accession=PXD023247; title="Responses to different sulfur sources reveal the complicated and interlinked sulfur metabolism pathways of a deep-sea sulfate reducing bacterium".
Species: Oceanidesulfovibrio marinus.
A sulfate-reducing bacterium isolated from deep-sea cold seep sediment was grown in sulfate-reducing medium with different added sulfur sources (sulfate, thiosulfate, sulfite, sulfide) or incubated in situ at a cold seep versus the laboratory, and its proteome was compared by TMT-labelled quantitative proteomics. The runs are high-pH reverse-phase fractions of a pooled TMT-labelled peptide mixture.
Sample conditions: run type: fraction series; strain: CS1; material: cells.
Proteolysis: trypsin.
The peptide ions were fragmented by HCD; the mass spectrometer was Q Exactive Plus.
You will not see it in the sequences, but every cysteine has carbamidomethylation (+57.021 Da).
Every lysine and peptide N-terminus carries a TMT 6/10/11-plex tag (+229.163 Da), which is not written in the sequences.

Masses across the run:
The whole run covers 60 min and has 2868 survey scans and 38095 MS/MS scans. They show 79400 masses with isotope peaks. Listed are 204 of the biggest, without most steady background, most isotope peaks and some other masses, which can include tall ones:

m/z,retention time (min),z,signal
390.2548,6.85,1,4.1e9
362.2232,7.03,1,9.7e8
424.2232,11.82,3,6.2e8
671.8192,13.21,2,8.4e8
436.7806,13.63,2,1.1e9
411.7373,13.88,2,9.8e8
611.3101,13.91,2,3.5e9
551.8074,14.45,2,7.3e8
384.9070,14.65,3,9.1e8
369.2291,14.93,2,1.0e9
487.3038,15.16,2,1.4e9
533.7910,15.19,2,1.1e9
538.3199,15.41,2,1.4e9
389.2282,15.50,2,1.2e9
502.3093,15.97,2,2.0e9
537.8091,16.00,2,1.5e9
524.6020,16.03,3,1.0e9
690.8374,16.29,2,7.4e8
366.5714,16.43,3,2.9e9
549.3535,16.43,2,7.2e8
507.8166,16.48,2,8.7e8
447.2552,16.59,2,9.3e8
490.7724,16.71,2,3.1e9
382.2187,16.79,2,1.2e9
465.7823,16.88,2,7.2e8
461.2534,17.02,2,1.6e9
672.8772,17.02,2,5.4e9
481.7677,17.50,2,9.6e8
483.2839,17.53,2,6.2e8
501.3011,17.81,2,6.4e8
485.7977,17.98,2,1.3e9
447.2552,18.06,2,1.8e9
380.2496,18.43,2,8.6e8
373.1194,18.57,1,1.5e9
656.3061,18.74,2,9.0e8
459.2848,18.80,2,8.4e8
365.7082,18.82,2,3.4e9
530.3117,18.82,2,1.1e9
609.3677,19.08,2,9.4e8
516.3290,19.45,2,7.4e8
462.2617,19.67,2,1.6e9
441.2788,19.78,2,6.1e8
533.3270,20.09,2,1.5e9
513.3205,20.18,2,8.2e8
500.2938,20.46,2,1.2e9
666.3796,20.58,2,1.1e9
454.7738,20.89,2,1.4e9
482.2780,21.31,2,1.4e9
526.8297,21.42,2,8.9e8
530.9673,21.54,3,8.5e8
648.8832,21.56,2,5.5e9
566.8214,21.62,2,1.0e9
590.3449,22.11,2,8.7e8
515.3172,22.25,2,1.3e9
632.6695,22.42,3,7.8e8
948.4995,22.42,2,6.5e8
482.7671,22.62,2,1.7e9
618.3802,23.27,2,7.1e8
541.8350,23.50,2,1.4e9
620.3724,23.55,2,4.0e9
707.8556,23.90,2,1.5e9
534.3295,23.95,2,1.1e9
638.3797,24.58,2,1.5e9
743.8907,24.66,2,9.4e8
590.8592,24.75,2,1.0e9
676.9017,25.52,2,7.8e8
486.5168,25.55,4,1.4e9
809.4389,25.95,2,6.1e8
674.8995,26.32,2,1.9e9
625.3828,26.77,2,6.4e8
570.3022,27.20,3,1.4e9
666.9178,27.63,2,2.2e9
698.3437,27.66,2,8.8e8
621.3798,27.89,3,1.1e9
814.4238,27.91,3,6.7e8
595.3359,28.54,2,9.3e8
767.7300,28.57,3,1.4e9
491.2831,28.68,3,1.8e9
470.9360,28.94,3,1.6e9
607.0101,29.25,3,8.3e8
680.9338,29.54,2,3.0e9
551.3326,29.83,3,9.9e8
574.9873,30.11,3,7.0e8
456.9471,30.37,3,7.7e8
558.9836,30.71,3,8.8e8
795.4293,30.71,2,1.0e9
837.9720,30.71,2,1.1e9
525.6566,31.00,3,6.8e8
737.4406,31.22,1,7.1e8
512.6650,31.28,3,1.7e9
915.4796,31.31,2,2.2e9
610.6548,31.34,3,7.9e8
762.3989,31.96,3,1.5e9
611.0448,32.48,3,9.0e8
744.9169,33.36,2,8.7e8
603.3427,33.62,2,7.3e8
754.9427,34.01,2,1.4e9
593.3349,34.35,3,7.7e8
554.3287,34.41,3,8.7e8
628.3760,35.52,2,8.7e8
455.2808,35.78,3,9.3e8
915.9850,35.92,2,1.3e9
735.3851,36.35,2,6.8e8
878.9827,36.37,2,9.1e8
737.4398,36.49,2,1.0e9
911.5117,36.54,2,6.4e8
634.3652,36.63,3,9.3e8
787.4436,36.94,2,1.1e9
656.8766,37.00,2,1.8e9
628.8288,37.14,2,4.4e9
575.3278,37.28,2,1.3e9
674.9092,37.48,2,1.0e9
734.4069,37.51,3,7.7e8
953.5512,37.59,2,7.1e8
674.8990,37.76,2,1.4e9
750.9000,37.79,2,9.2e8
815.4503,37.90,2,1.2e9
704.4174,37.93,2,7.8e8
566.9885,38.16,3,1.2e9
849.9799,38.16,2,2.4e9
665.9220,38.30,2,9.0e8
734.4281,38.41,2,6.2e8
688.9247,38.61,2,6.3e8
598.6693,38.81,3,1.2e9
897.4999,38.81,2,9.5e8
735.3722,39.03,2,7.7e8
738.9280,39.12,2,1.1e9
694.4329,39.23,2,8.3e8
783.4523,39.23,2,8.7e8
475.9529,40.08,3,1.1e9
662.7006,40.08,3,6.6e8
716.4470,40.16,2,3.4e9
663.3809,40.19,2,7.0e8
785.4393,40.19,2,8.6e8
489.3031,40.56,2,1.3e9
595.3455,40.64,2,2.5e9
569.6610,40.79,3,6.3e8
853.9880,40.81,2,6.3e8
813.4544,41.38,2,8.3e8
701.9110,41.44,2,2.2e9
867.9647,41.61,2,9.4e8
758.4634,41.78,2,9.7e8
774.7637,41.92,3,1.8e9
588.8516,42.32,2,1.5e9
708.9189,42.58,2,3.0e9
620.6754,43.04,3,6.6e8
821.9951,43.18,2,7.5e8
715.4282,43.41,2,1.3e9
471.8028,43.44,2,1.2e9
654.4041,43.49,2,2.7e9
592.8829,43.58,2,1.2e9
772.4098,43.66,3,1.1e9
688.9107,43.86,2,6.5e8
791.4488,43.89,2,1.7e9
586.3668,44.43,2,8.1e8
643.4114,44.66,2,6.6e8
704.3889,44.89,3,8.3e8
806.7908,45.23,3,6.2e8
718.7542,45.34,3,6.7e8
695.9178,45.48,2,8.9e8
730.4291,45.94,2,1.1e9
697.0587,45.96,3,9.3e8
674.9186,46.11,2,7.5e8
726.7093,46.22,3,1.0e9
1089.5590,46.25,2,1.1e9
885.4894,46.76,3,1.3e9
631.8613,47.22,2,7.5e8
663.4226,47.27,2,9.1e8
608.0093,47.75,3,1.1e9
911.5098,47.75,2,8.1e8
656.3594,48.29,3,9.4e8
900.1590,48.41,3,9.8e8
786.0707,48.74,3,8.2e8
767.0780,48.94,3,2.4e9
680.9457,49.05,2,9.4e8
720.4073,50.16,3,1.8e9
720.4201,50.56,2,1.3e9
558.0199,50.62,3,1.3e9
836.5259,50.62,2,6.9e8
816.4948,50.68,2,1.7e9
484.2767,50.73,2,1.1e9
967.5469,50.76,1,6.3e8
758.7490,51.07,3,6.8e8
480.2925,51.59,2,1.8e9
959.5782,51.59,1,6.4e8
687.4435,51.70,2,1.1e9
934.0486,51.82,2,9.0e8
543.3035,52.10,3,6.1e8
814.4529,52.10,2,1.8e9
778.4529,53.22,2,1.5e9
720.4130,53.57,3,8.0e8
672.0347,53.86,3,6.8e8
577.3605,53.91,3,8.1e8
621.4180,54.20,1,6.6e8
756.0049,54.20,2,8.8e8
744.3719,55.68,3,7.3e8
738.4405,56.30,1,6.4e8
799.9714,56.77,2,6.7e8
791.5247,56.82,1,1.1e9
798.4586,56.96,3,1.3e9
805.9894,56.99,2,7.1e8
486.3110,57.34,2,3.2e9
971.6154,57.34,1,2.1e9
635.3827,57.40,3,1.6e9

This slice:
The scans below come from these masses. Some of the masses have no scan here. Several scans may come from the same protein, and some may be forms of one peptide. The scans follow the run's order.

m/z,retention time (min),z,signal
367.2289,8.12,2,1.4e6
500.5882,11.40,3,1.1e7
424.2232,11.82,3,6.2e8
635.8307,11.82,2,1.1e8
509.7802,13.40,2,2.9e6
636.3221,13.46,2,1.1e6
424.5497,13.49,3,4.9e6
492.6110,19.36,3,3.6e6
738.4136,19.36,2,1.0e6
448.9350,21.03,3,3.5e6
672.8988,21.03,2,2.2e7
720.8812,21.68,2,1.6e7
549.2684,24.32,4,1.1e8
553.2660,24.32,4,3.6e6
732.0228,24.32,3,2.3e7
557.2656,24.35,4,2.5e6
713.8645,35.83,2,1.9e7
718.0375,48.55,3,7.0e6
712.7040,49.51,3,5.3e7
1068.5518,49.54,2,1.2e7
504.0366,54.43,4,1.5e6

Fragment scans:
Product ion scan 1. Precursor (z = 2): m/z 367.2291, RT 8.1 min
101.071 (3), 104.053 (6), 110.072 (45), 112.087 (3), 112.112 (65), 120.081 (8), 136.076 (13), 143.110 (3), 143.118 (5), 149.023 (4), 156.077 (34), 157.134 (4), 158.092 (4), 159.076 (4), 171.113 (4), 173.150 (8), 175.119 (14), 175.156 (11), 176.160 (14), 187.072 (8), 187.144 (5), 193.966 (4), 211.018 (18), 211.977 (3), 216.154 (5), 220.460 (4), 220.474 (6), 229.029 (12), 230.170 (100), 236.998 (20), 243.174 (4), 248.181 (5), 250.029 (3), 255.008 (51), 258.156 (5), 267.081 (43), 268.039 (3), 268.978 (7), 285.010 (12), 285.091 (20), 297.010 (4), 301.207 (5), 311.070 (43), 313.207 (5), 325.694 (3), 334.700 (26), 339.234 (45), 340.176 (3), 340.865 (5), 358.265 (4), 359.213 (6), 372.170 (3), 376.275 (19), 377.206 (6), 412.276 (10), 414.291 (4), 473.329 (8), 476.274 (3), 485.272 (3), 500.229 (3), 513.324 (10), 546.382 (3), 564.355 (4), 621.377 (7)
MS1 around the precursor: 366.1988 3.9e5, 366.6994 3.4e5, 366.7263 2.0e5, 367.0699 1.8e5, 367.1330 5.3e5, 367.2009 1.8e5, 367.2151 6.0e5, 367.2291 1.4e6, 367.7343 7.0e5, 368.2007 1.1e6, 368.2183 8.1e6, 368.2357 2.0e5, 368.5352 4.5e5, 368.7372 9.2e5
Annotated peaks: nothing assigned
Assignment: no confident match

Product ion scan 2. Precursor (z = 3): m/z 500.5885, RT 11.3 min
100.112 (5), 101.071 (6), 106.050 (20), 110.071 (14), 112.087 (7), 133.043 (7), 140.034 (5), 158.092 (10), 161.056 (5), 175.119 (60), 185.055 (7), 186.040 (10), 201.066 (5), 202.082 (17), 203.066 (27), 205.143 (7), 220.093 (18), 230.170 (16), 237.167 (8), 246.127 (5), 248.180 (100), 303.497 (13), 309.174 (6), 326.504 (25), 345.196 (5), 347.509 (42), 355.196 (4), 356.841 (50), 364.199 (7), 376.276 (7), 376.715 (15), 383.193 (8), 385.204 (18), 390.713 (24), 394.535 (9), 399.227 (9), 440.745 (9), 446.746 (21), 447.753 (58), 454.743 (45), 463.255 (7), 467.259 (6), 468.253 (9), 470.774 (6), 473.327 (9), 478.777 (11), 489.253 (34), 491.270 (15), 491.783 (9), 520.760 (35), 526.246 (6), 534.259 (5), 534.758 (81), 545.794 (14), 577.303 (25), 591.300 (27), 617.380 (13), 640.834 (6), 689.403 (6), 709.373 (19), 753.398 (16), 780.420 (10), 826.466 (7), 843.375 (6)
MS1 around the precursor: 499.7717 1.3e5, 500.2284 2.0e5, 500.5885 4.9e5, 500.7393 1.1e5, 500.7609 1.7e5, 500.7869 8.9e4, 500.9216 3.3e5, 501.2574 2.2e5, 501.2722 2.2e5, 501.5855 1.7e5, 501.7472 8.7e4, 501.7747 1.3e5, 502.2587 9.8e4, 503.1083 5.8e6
Annotated peaks: nothing assigned
Assignment: no confident match

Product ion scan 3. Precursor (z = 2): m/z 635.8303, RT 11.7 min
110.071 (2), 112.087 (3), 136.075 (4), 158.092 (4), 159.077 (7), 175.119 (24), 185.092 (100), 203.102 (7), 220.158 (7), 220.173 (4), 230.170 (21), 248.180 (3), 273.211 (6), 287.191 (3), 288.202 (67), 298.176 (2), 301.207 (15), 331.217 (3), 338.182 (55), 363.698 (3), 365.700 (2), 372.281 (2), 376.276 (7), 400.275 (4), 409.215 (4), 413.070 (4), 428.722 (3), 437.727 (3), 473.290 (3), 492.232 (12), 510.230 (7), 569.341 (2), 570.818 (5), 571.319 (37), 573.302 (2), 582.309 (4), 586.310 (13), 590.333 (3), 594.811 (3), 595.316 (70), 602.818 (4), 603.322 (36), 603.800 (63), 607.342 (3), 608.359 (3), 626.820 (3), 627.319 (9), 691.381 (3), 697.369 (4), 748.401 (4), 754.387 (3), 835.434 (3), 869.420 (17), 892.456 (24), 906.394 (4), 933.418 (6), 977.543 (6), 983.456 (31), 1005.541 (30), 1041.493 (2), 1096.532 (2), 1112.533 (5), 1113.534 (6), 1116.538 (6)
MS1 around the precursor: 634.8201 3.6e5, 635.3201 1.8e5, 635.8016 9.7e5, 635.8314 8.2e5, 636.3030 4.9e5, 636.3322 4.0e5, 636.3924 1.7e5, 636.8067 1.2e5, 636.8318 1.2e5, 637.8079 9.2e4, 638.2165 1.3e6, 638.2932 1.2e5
Annotated peaks: 175.119 y1, 288.202 y2, 287.191 b1, 400.275 b2, 754.387 b5, 983.456 b7, 492.232 b7++, 1096.532 b8, 158.092 y1-NH3, 372.281 a2, 626.820 precursor-H2O++, 627.319 precursor-NH3++, 110.071 imm H, 112.087 imm R-NH3, 230.170 cleaved tag
Assignment: GICGHNDLR [98%]
Protein: Acetate kinase (ackA, A0A6P1ZHA9)

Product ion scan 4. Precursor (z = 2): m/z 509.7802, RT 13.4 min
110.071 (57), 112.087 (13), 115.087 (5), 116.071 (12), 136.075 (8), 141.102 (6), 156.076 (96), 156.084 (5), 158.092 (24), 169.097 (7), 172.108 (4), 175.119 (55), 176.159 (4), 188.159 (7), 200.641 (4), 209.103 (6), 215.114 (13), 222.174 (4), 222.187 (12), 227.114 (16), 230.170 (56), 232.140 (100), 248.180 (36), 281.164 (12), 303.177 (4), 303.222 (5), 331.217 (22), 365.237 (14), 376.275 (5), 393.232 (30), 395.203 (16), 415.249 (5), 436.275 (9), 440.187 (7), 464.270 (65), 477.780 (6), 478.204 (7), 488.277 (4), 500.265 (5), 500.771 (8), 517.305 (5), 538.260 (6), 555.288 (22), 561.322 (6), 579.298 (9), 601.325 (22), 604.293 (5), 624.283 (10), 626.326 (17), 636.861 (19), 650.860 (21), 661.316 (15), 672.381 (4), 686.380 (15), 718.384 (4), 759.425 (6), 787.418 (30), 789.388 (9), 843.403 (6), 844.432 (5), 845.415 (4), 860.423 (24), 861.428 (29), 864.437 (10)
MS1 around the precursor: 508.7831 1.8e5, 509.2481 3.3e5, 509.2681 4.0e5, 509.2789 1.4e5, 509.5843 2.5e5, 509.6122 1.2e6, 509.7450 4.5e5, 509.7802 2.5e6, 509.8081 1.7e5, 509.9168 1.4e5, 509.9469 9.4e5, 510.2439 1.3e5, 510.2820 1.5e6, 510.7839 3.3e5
Annotated peaks: 175.119 y1, 232.140 y2, 555.288 y5, 626.326 y6, 393.232 b1, 464.270 b2, 561.322 b3, 787.418 b5, 844.432 b6, 158.092 y1-NH3, 215.114 y2-NH3, 538.260 y5-NH3, 365.237 a1, 436.275 a2, 759.425 a5, 500.771 precursor-H2O++, 112.087 imm R-NH3, 136.075 imm Y, 230.170 cleaved tag
Assignment: YAPPEGR [98%]
Protein: GNAT family N-acetyltransferase (E8L03_04175, A0ABX6NDN0)

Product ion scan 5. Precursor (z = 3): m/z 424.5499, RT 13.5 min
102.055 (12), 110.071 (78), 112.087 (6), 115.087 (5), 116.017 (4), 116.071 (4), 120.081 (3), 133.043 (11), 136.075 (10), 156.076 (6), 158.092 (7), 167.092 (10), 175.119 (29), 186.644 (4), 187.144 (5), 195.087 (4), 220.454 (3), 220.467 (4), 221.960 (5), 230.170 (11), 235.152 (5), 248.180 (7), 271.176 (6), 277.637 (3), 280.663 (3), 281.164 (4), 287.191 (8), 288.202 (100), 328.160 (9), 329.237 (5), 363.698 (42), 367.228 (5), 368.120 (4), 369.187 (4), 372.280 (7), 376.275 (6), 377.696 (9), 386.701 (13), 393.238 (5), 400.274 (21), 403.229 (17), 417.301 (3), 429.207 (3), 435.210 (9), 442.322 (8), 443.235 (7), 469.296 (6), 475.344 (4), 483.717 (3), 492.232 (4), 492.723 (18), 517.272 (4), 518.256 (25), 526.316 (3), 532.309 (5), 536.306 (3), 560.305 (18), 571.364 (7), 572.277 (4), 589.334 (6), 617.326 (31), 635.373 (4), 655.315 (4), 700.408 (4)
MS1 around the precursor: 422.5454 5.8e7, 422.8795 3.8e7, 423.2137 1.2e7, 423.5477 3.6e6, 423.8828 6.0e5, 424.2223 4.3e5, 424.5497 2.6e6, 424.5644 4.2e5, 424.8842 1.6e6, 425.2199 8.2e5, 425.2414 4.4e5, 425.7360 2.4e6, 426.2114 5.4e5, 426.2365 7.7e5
Against scan 3, the neutral mass is about 0.98 Da heavier. Recurring here: scan 3's b1, b2, y1 and y2. Shifted by that mass, divided by the ion's charge: scan 3's b7++ to 492.723.
Annotated peaks: 175.119 y1, 288.202 y2, 403.229 y3, 518.256 y4, 655.315 y5, 328.160 y5++, 287.191 b1, 400.274 b2, 560.305 b3, 617.326 b4, 377.696 b5++, 435.210 b6++, 492.723 b7++, 158.092 y1-NH3, 271.176 y2-NH3, 483.717 b7-H2O++, 372.280 a2, 532.309 a3, 589.334 a4, 167.092 int(GH-CO), 195.087 int(GH), 368.120 int(HN(deam)D), 110.071 imm H, 112.087 imm R-NH3, 133.043 imm C(cam), 230.170 cleaved tag
Assignment: GICGHN(deam)DLR [99%]
Protein: Acetate kinase (ackA, A0A6P1ZHA9)

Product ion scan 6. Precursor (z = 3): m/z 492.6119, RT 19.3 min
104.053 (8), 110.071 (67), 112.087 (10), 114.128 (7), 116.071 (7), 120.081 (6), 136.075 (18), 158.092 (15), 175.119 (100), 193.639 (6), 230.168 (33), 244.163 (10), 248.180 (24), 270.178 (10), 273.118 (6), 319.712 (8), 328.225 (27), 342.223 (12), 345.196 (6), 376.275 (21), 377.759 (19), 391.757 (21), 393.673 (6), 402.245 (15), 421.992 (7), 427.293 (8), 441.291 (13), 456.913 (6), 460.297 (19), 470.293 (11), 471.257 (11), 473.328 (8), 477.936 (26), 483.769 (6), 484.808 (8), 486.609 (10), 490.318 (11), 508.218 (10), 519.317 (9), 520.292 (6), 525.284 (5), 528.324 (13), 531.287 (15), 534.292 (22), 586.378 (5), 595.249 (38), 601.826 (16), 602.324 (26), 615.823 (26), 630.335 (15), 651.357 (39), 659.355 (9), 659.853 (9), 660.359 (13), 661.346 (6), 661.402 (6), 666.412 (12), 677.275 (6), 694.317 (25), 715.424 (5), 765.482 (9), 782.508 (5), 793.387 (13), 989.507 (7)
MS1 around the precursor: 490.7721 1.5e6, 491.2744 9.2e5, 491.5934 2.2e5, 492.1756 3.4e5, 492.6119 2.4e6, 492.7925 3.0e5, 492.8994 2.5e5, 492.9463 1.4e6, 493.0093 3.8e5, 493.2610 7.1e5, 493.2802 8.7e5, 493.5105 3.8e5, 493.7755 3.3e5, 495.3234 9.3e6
Annotated peaks: 175.119 y1, 508.218 y4, 595.249 y5, 694.317 y6, 793.387 y7, 989.507 y9, 193.639 b1++, 244.163 b2++, 342.223 b4++, 782.508 b5, 391.757 b5++, 441.291 b6++, 484.808 b7++, 528.324 b8++, 651.357 b10++, 158.092 y1-NH3, 273.118 y2-NH3, 470.293 b2-NH3, 666.412 b4-NH3, 765.482 b5-NH3, 519.317 b8-H2O++, 486.609 precursor-H2O+++, 104.053 imm M, 112.087 imm R-NH3, 230.168 cleaved tag
Assignment: RTPVVVSSMDR [99%]
Protein: PAS domain S-box protein (E8L03_10195, A0ABX6NFA0)

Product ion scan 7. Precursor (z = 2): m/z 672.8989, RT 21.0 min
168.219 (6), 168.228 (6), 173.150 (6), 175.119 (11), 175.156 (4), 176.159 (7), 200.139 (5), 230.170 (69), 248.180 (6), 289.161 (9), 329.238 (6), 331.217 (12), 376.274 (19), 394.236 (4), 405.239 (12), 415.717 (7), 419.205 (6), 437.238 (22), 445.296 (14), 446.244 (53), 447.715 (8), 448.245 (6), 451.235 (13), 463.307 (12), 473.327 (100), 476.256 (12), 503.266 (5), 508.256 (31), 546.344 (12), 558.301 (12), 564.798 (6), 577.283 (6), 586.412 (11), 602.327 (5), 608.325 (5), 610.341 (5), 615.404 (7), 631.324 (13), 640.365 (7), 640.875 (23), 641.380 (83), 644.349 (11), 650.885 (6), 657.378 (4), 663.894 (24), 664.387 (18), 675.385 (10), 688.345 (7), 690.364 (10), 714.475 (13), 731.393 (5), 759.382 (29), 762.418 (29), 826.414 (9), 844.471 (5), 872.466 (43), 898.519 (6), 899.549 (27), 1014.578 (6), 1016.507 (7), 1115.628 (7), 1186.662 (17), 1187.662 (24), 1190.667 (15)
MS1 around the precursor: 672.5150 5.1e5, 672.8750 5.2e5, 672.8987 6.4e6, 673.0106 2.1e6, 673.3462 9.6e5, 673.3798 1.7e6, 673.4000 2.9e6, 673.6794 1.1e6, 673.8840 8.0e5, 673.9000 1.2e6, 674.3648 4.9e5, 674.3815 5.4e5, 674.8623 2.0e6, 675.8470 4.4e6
Annotated peaks: 376.274 y1, 473.327 y2, 586.412 y3, 714.475 y5, 899.549 y7, 1014.578 y8, 331.217 b1, 446.244 b2, 503.266 b3, 631.324 b4, 688.345 b5, 759.382 b6, 872.466 b7, 731.393 a6, 844.471 a7, 663.894 precursor-H2O++, 664.387 precursor-NH3++, 230.170 cleaved tag
Assignment: TDGQGALPK [99%]
Protein: Electron transfer flavoprotein subunit alpha (E8L03_08895, A0ABX6NFP0)

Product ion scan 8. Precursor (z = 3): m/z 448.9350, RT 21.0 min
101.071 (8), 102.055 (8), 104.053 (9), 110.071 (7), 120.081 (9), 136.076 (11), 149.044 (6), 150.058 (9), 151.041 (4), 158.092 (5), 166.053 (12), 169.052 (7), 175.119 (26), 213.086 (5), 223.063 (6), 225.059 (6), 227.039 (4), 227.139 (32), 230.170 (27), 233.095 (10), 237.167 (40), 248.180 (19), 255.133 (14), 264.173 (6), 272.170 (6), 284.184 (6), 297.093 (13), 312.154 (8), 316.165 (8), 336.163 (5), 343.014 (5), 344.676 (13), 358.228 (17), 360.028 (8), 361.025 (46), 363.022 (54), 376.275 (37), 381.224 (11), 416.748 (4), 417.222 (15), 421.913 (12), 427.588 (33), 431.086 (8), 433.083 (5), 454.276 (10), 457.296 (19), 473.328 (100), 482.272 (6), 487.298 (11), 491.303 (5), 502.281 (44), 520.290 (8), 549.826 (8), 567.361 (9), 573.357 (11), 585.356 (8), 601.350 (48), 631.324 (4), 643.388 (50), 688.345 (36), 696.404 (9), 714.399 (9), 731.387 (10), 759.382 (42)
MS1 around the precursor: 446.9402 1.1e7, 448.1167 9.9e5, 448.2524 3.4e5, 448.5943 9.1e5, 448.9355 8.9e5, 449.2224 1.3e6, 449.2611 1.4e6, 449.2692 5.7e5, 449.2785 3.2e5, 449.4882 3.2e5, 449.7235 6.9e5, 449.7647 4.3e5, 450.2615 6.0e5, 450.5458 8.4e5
The same neutral mass as scan 7, at another charge and at about the same time. Recurring here: that scan's b4, b5, b6, y1 and y2.
Annotated peaks: 376.275 y1, 473.328 y2, 237.167 y2++, 631.324 b4, 688.345 b5, 759.382 b6, 731.387 a6, 101.071 imm Q, 230.170 cleaved tag
Assignment: TDGQGALPK [99%]
Protein: Electron transfer flavoprotein subunit alpha (E8L03_08895, A0ABX6NFP0)

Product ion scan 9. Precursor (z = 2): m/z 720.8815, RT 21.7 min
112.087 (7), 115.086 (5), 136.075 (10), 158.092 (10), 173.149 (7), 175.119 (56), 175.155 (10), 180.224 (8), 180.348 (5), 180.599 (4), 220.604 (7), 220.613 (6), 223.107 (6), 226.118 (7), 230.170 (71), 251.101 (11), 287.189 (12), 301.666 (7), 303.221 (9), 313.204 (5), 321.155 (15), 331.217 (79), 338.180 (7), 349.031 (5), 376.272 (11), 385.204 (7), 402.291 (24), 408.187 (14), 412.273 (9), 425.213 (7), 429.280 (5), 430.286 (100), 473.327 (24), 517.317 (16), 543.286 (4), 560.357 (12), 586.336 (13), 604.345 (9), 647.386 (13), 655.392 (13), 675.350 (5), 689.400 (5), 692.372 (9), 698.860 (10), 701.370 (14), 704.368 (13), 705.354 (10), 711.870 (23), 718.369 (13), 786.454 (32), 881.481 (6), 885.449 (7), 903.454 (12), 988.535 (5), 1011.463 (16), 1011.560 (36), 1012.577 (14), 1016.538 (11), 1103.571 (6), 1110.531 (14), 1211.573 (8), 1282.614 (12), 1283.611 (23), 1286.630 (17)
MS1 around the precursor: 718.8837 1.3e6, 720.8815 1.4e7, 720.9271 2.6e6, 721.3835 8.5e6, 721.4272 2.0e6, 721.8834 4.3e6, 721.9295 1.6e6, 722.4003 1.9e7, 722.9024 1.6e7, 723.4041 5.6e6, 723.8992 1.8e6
Annotated peaks: 175.119 y1, 338.180 y2, 425.213 y3, 1011.463 y9, 1110.531 y10, 331.217 b1, 430.286 b2, 517.317 b3, 604.345 b4, 903.454 b7, 1016.538 b8, 1103.571 b9, 158.092 y1-NH3, 321.155 y2-NH3, 408.187 y3-NH3, 704.368 y6-H2O, 705.354 y6-NH3, 412.273 b2-H2O, 586.336 b4-H2O, 701.370 b5-H2O, 885.449 b7-H2O, 303.221 a1, 402.291 a2, 711.870 precursor-H2O++, 223.107 int(SY-CO), 251.101 int(SY), 385.204 int(PSLS), 112.087 imm R-NH3, 136.075 imm Y, 230.170 cleaved tag
Assignment: TVSSDPSLSYR [99%]
Protein: Diguanylate phosphodiesterase (DQK91_12630, A0A6P1ZHB6)
Probable co-eluting peptide: TVPQPESPK, charge 2, m/z 720.93; its peaks: 376.272 y1, 473.327 y2, 560.357 y3, 655.392 b4, 689.400 y4, 786.454 y5, 1011.560 y7

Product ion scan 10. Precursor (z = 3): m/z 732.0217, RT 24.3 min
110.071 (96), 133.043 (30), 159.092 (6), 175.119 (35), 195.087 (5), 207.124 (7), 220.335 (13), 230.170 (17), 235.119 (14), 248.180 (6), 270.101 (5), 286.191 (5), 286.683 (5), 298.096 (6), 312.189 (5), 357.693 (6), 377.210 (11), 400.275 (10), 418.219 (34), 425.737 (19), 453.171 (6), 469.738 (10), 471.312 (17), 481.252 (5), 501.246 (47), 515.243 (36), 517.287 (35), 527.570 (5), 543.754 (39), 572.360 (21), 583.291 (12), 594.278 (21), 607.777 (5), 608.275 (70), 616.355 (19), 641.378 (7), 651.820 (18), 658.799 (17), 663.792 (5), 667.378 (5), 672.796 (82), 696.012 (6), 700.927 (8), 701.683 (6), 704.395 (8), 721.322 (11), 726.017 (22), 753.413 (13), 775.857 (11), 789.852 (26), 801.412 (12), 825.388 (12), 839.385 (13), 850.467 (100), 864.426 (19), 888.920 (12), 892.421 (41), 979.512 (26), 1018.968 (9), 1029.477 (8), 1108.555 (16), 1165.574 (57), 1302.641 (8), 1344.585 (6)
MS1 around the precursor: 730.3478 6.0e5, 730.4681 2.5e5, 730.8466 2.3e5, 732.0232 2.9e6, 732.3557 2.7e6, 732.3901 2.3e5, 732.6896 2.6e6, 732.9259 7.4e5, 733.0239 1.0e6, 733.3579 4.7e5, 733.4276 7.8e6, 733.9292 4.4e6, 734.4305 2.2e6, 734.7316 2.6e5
Annotated peaks: 175.119 y1, 418.219 y3, 517.287 y4, 616.355 y5, 753.413 y6, 377.210 y6++, 850.467 y7, 425.737 y7++, 979.512 y8, 1108.555 y9, 1165.574 y10, 583.291 y10++, 1302.641 y11, 651.820 y11++, 400.275 b2, 471.312 b3, 572.360 b4, 892.421 b6, 1029.477 b7, 515.243 b7++, 543.754 b8++, 608.275 b9++, 1344.585 b10, 672.796 b10++, 721.322 b11++, 789.852 b12++, 839.385 b13++, 888.920 b14++, 481.252 y8-H2O++, 663.792 b10-H2O++, 864.426 a6, 726.017 precursor-H2O+++, 195.087 int(HG), 207.124 int(PH-CO), 235.119 int(PH), 270.101 int(CH-CO), 298.096 int(CH), 453.171 int(HGEE), 110.071 imm H, 133.043 imm C(cam), 159.092 imm W, 230.170 cleaved tag
Assignment: GLATCCHGEEPHVVGWR [99%]
Protein: Electron transfer flavoprotein subunit alpha (E8L03_08895, A0ABX6NFP0)

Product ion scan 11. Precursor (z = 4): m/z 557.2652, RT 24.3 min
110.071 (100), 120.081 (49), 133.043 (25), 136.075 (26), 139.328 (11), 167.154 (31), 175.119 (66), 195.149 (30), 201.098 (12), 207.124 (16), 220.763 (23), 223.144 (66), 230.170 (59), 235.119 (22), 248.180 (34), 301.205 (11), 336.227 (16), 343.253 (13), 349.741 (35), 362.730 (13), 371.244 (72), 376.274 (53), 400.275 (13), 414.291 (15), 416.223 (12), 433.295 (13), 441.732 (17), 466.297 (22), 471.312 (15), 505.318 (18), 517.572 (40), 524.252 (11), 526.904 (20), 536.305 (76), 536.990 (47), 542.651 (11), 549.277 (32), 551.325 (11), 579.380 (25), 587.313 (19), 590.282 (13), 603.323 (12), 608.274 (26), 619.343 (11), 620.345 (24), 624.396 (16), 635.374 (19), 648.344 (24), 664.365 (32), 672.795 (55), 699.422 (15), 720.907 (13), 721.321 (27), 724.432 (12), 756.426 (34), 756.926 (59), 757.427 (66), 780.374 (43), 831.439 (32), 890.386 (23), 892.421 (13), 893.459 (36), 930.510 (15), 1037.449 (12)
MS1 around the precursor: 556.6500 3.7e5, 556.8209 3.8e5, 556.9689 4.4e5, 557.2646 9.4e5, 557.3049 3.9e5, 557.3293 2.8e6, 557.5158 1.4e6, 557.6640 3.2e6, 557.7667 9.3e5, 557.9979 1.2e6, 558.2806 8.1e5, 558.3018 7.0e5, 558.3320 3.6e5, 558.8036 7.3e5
Compared with scan 10, the neutral mass is about 31.99 Da heavier. Shared peaks include scan 10's b2, b3, b6, b9++, b10++, b11++ and y1. Moved by the same mass, divided by the ion's charge: scan 10's y4 to 549.277, y5 to 648.344, y7++ to 441.732.
Annotated peaks: 175.119 y1, 549.277 y4, 648.344 y5, 441.732 y7++, 400.275 b2, 471.312 b3, 892.421 b6, 608.274 b9++, 672.795 b10++, 721.321 b11++, 526.904 b12+++, 590.282 y10-H2O++, 110.071 imm H, 133.043 imm C(cam), 230.170 cleaved tag
Assignment: GLATCCHGEEPHVVGW(diox)R [85%]
Protein: Electron transfer flavoprotein subunit alpha (E8L03_08895, A0ABX6NFP0)

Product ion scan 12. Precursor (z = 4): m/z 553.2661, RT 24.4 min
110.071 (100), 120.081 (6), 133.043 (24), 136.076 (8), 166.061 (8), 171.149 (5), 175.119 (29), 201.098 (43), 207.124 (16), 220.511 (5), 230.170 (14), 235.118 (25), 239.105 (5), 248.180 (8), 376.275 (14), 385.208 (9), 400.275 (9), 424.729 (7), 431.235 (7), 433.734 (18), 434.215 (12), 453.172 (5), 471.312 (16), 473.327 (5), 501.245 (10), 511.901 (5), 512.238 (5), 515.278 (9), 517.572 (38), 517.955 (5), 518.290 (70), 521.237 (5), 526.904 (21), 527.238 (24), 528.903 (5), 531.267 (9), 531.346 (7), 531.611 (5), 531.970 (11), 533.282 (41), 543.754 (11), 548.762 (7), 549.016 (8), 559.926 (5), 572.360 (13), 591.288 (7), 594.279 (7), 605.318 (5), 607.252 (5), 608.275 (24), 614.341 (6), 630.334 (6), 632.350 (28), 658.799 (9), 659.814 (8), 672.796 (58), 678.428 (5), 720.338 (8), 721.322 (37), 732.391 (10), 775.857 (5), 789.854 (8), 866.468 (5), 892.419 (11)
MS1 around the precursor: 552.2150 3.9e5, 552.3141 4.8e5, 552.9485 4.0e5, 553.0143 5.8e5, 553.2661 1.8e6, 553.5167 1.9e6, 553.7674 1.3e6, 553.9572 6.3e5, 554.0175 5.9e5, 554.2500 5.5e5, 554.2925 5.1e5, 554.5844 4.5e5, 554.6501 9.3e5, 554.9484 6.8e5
Against scan 10, the neutral mass is about 15.99 Da heavier. Shared peaks include scan 10's b4, b6, b8++, b9++, b10++, b11++, b12++ and y1. Shifted by that mass, divided by the ion's charge: that scan's y3 to 434.215, y4 to 533.282, y5 to 632.350, y6++ to 385.208, y7 to 866.468.
Annotated peaks: 175.119 y1, 434.215 y3, 533.282 y4, 632.350 y5, 385.208 y6++, 866.468 y7, 433.734 y7++, 591.288 y10++, 659.814 y11++, 400.275 b2, 471.312 b3, 572.360 b4, 732.391 b5, 892.419 b6, 543.754 b8++, 608.275 b9++, 672.796 b10++, 721.322 b11++, 789.854 b12++, 526.904 b12+++, 559.926 b13+++, 548.762 precursor-H2O++++, 207.124 int(PH-CO), 235.118 int(PH), 453.172 int(HGEE), 110.071 imm H, 133.043 imm C(cam), 230.170 cleaved tag, 527.238 b12+++ iso1, 549.016 precursor-H2O++++ iso1
Assignment: GLATCCHGEEPHVVGW(ox)R [75%]
Protein: Electron transfer flavoprotein subunit alpha (E8L03_08895, A0ABX6NFP0), if the peptide is right

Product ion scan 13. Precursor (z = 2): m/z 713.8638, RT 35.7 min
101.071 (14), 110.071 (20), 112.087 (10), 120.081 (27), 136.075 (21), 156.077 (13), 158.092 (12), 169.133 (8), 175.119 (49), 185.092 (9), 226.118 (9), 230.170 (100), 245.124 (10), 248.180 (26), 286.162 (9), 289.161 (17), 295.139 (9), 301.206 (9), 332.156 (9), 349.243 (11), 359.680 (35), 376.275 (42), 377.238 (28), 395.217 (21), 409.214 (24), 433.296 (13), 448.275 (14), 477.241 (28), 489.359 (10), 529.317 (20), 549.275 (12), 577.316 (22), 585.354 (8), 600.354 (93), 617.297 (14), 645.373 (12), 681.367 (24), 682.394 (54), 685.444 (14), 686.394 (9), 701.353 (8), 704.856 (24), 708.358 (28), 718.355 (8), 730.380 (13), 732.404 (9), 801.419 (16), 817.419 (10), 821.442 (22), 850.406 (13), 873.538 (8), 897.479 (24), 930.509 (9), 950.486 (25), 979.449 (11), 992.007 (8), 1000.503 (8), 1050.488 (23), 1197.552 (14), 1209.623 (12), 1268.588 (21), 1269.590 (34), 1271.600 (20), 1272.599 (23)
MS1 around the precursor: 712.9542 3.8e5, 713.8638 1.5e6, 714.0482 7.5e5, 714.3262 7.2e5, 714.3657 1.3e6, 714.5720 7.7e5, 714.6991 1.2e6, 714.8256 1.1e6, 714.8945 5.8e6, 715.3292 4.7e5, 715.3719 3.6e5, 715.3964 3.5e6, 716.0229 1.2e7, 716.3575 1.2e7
Annotated peaks: 175.119 y1, 477.241 y4, 850.406 y7, 979.449 y8, 1050.488 y9, 377.238 b1, 448.275 b2, 577.316 b3, 708.358 b4, 821.442 b5, 950.486 b6, 158.092 y1-NH3, 245.124 y2-NH3, 332.156 y3-NH3, 701.353 y6-H2O, 349.243 a1, 704.856 precursor-H2O++, 101.071 imm Q, 112.087 imm R-NH3, 120.081 imm F, 230.170 cleaved tag
Assignment: FAEMIEQSSR [99%]
Protein: PAS domain S-box protein (E8L03_10195, A0ABX6NFA0)

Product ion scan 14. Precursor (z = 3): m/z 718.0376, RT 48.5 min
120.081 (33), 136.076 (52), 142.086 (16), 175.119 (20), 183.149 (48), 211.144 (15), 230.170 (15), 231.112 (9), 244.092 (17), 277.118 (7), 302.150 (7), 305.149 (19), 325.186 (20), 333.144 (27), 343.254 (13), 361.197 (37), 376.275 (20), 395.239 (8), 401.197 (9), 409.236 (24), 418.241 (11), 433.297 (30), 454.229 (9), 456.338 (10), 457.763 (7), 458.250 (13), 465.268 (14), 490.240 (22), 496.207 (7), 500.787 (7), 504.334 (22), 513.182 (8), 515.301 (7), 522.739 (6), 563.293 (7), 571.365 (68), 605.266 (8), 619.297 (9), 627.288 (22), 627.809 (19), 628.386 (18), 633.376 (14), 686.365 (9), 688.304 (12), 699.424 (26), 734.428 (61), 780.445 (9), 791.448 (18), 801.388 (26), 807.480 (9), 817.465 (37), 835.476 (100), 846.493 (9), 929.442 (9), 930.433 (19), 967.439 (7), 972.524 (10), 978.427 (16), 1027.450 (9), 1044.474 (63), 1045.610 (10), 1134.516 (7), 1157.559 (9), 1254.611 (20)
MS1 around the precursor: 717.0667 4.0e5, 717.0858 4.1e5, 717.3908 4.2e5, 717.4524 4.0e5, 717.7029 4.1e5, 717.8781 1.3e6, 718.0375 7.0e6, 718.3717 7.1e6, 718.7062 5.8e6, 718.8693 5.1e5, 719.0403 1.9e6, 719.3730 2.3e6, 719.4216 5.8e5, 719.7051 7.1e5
Annotated peaks: 175.119 y1, 563.293 y4, 978.427 y8, 1134.516 y10, 515.301 b3, 628.386 b4, 699.424 b5, 846.493 b6, 458.250 y3-H2O, 120.081 imm F, 230.170 cleaved tag
Assignment: VDAIAFTAGVGENDSW(ox)VR [40%]
Protein: Acetate kinase (ackA, A0A6P1ZHA9), if the peptide is right

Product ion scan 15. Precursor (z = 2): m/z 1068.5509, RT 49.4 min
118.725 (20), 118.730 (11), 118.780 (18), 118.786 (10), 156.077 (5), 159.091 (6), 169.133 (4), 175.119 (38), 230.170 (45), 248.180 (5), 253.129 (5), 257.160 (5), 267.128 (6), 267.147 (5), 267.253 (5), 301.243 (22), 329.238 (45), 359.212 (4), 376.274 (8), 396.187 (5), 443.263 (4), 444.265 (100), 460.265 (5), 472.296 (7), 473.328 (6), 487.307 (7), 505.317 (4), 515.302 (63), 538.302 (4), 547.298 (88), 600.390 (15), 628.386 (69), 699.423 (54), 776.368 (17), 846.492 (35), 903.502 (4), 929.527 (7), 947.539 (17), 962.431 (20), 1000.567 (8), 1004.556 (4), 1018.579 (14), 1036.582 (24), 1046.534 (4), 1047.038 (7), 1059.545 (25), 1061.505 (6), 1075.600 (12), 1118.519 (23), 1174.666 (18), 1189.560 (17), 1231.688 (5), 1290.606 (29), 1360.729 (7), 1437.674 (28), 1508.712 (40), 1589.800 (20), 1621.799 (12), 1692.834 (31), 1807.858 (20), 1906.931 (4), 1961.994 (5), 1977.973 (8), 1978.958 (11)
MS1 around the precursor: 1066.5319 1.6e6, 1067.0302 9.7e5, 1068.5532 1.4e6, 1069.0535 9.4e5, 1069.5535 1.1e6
Annotated peaks: 175.119 y1, 460.265 y3, 547.298 y4, 776.368 y6, 962.431 y8, 1061.505 y9, 1118.519 y10, 1189.560 y11, 1290.606 y12, 1437.674 y13, 1508.712 y14, 1621.799 y15, 1692.834 y16, 1807.858 y17, 329.238 b1, 444.265 b2, 515.302 b3, 628.386 b4, 699.423 b5, 846.492 b6, 947.539 b7, 1018.579 b8, 1075.600 b9, 1174.666 b10, 1231.688 b11, 1360.729 b12, 1589.800 b14, 1961.994 b17, 257.160 y2-NH3, 929.527 b7-H2O, 1000.567 b8-H2O, 301.243 a1, 487.307 a3, 600.390 a4, 1059.545 precursor-H2O++, 159.091 imm W, 230.170 cleaved tag
Assignment: VDAIAFTAGVGENDSWVR [99%]
Protein: Acetate kinase (ackA, A0A6P1ZHA9)

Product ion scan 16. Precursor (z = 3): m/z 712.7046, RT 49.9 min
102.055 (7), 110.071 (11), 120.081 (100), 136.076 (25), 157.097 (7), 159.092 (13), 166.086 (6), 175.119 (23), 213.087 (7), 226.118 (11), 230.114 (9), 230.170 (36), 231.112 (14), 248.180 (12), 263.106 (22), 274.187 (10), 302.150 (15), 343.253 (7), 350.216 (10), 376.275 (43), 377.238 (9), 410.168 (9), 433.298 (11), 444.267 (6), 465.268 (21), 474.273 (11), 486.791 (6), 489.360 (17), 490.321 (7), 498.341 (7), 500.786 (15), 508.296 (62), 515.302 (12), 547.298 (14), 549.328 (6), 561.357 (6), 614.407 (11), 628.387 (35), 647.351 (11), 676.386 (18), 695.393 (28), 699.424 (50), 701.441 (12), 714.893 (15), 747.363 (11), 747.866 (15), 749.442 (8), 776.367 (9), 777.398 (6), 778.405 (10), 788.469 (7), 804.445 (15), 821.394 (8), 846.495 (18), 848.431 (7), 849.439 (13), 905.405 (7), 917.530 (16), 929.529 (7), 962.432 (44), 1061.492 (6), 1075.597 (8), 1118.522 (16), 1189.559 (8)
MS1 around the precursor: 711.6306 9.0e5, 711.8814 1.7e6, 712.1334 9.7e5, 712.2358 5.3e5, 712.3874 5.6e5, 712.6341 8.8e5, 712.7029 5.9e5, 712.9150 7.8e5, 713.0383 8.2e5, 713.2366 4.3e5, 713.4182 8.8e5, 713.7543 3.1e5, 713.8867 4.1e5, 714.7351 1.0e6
Same neutral mass as scan 15, in a different charge state. Recurring here: scan 15's b9, y1, y4, y6, y8, y9, y10 and y11.
Annotated peaks: 175.119 y1, 274.187 y2, 547.298 y4, 776.367 y6, 905.405 y7, 962.432 y8, 1061.492 y9, 1118.522 y10, 1189.559 y11, 444.267 b2, 515.302 b3, 628.387 b4, 699.424 b5, 846.495 b6, 1075.597 b9, 929.529 b7-H2O, 230.114 int(TAG), 102.055 imm E, 120.081 imm F, 159.092 imm W, 230.170 cleaved tag
Assignment: VDAIAFTAGVGENDSWVR [99%]
Protein: Acetate kinase (ackA, A0A6P1ZHA9)

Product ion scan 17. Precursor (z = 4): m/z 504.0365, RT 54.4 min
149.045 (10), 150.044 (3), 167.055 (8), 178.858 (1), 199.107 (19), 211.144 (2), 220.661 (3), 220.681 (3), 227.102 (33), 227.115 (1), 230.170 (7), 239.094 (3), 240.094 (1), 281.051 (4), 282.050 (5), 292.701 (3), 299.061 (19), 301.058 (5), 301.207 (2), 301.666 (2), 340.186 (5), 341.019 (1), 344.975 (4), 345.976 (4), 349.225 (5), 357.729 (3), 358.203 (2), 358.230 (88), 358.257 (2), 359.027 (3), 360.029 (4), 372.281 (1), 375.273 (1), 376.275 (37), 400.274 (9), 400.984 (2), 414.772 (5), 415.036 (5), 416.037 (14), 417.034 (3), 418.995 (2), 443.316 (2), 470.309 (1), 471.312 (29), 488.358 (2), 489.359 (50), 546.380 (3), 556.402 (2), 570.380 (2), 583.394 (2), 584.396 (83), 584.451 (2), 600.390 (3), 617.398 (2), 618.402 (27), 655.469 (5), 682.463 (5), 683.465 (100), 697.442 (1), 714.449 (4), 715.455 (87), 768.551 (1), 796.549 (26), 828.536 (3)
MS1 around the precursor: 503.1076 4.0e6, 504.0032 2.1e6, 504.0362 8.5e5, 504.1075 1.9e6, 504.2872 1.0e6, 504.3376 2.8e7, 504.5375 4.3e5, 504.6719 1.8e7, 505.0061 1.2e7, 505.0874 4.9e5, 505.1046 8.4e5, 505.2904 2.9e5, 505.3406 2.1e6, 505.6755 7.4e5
Annotated peaks: nothing assigned
Assignment: unknown
Seems to contain ions of: AVALVLPELK, charge 3, m/z 504.34; its peaks: 376.275 y1, 400.274 b2, 471.312 b3, 489.359 y2, 584.396 b4, 618.402 y3, 683.465 b5, 715.455 y4, 796.549 b6, 828.536 y5

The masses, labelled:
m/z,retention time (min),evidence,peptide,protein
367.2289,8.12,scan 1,no label,-
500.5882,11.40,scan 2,no label,-
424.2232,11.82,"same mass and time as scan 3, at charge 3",GICGHNDLR,ackA
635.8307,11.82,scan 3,GICGHNDLR,ackA
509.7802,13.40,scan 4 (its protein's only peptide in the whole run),YAPPEGR,GNAT family N-acetyltransferase (A0ABX6NDN0) (rests on one peptide)
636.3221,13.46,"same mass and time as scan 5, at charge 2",GICGHN(deam)DLR,ackA
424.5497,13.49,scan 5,GICGHN(deam)DLR,ackA
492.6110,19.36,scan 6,RTPVVVSSMDR,PAS domain S-box protein (A0ABX6NFA0)
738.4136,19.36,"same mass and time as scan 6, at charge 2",RTPVVVSSMDR,PAS domain S-box protein (A0ABX6NFA0)
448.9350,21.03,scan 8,TDGQGALPK,Electron transfer flavoprotein subunit alpha (A0ABX6NFP0)
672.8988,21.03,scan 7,TDGQGALPK,Electron transfer flavoprotein subunit alpha (A0ABX6NFP0)
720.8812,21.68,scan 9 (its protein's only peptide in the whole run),TVSSDPSLSYR,Diguanylate phosphodiesterase (A0A6P1ZHB6) (rests on one peptide)
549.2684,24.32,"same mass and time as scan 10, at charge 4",GLATCCHGEEPHVVGWR,Electron transfer flavoprotein subunit alpha (A0ABX6NFP0)
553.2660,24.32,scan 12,GLATCCHGEEPHVVGW(ox)R (uncertain),"Electron transfer flavoprotein subunit alpha (A0ABX6NFP0), if the peptide is right"
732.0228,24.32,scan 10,GLATCCHGEEPHVVGWR,Electron transfer flavoprotein subunit alpha (A0ABX6NFP0)
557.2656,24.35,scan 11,GLATCCHGEEPHVVGW(diox)R,Electron transfer flavoprotein subunit alpha (A0ABX6NFP0)
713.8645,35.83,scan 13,FAEMIEQSSR,PAS domain S-box protein (A0ABX6NFA0)
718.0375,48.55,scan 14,VDAIAFTAGVGENDSW(ox)VR (only a guess),"ackA, if the peptide is right"
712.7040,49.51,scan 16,VDAIAFTAGVGENDSWVR,ackA
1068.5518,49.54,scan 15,VDAIAFTAGVGENDSWVR,ackA
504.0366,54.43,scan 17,no label,-

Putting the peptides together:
- Scans 3, 5, 15 and 16: 2 peptides of Acetate kinase (ackA, A0A6P1ZHA9). These scans cover residues 283-291 and 329-346 of its 404 residues. Scan 14 may belong here too.
- Scans 6 and 13: 2 peptides of PAS domain S-box protein (E8L03_10195, A0ABX6NFA0). These scans cover residues 113-123 and 647-656 of its 799 residues.
- Scans 7, 8, 10 and 11: 2 peptides of Electron transfer flavoprotein subunit alpha (E8L03_08895, A0ABX6NFP0). These scans cover residues 10-18 and 281-297 of its 339 residues. Scan 12 may belong here too.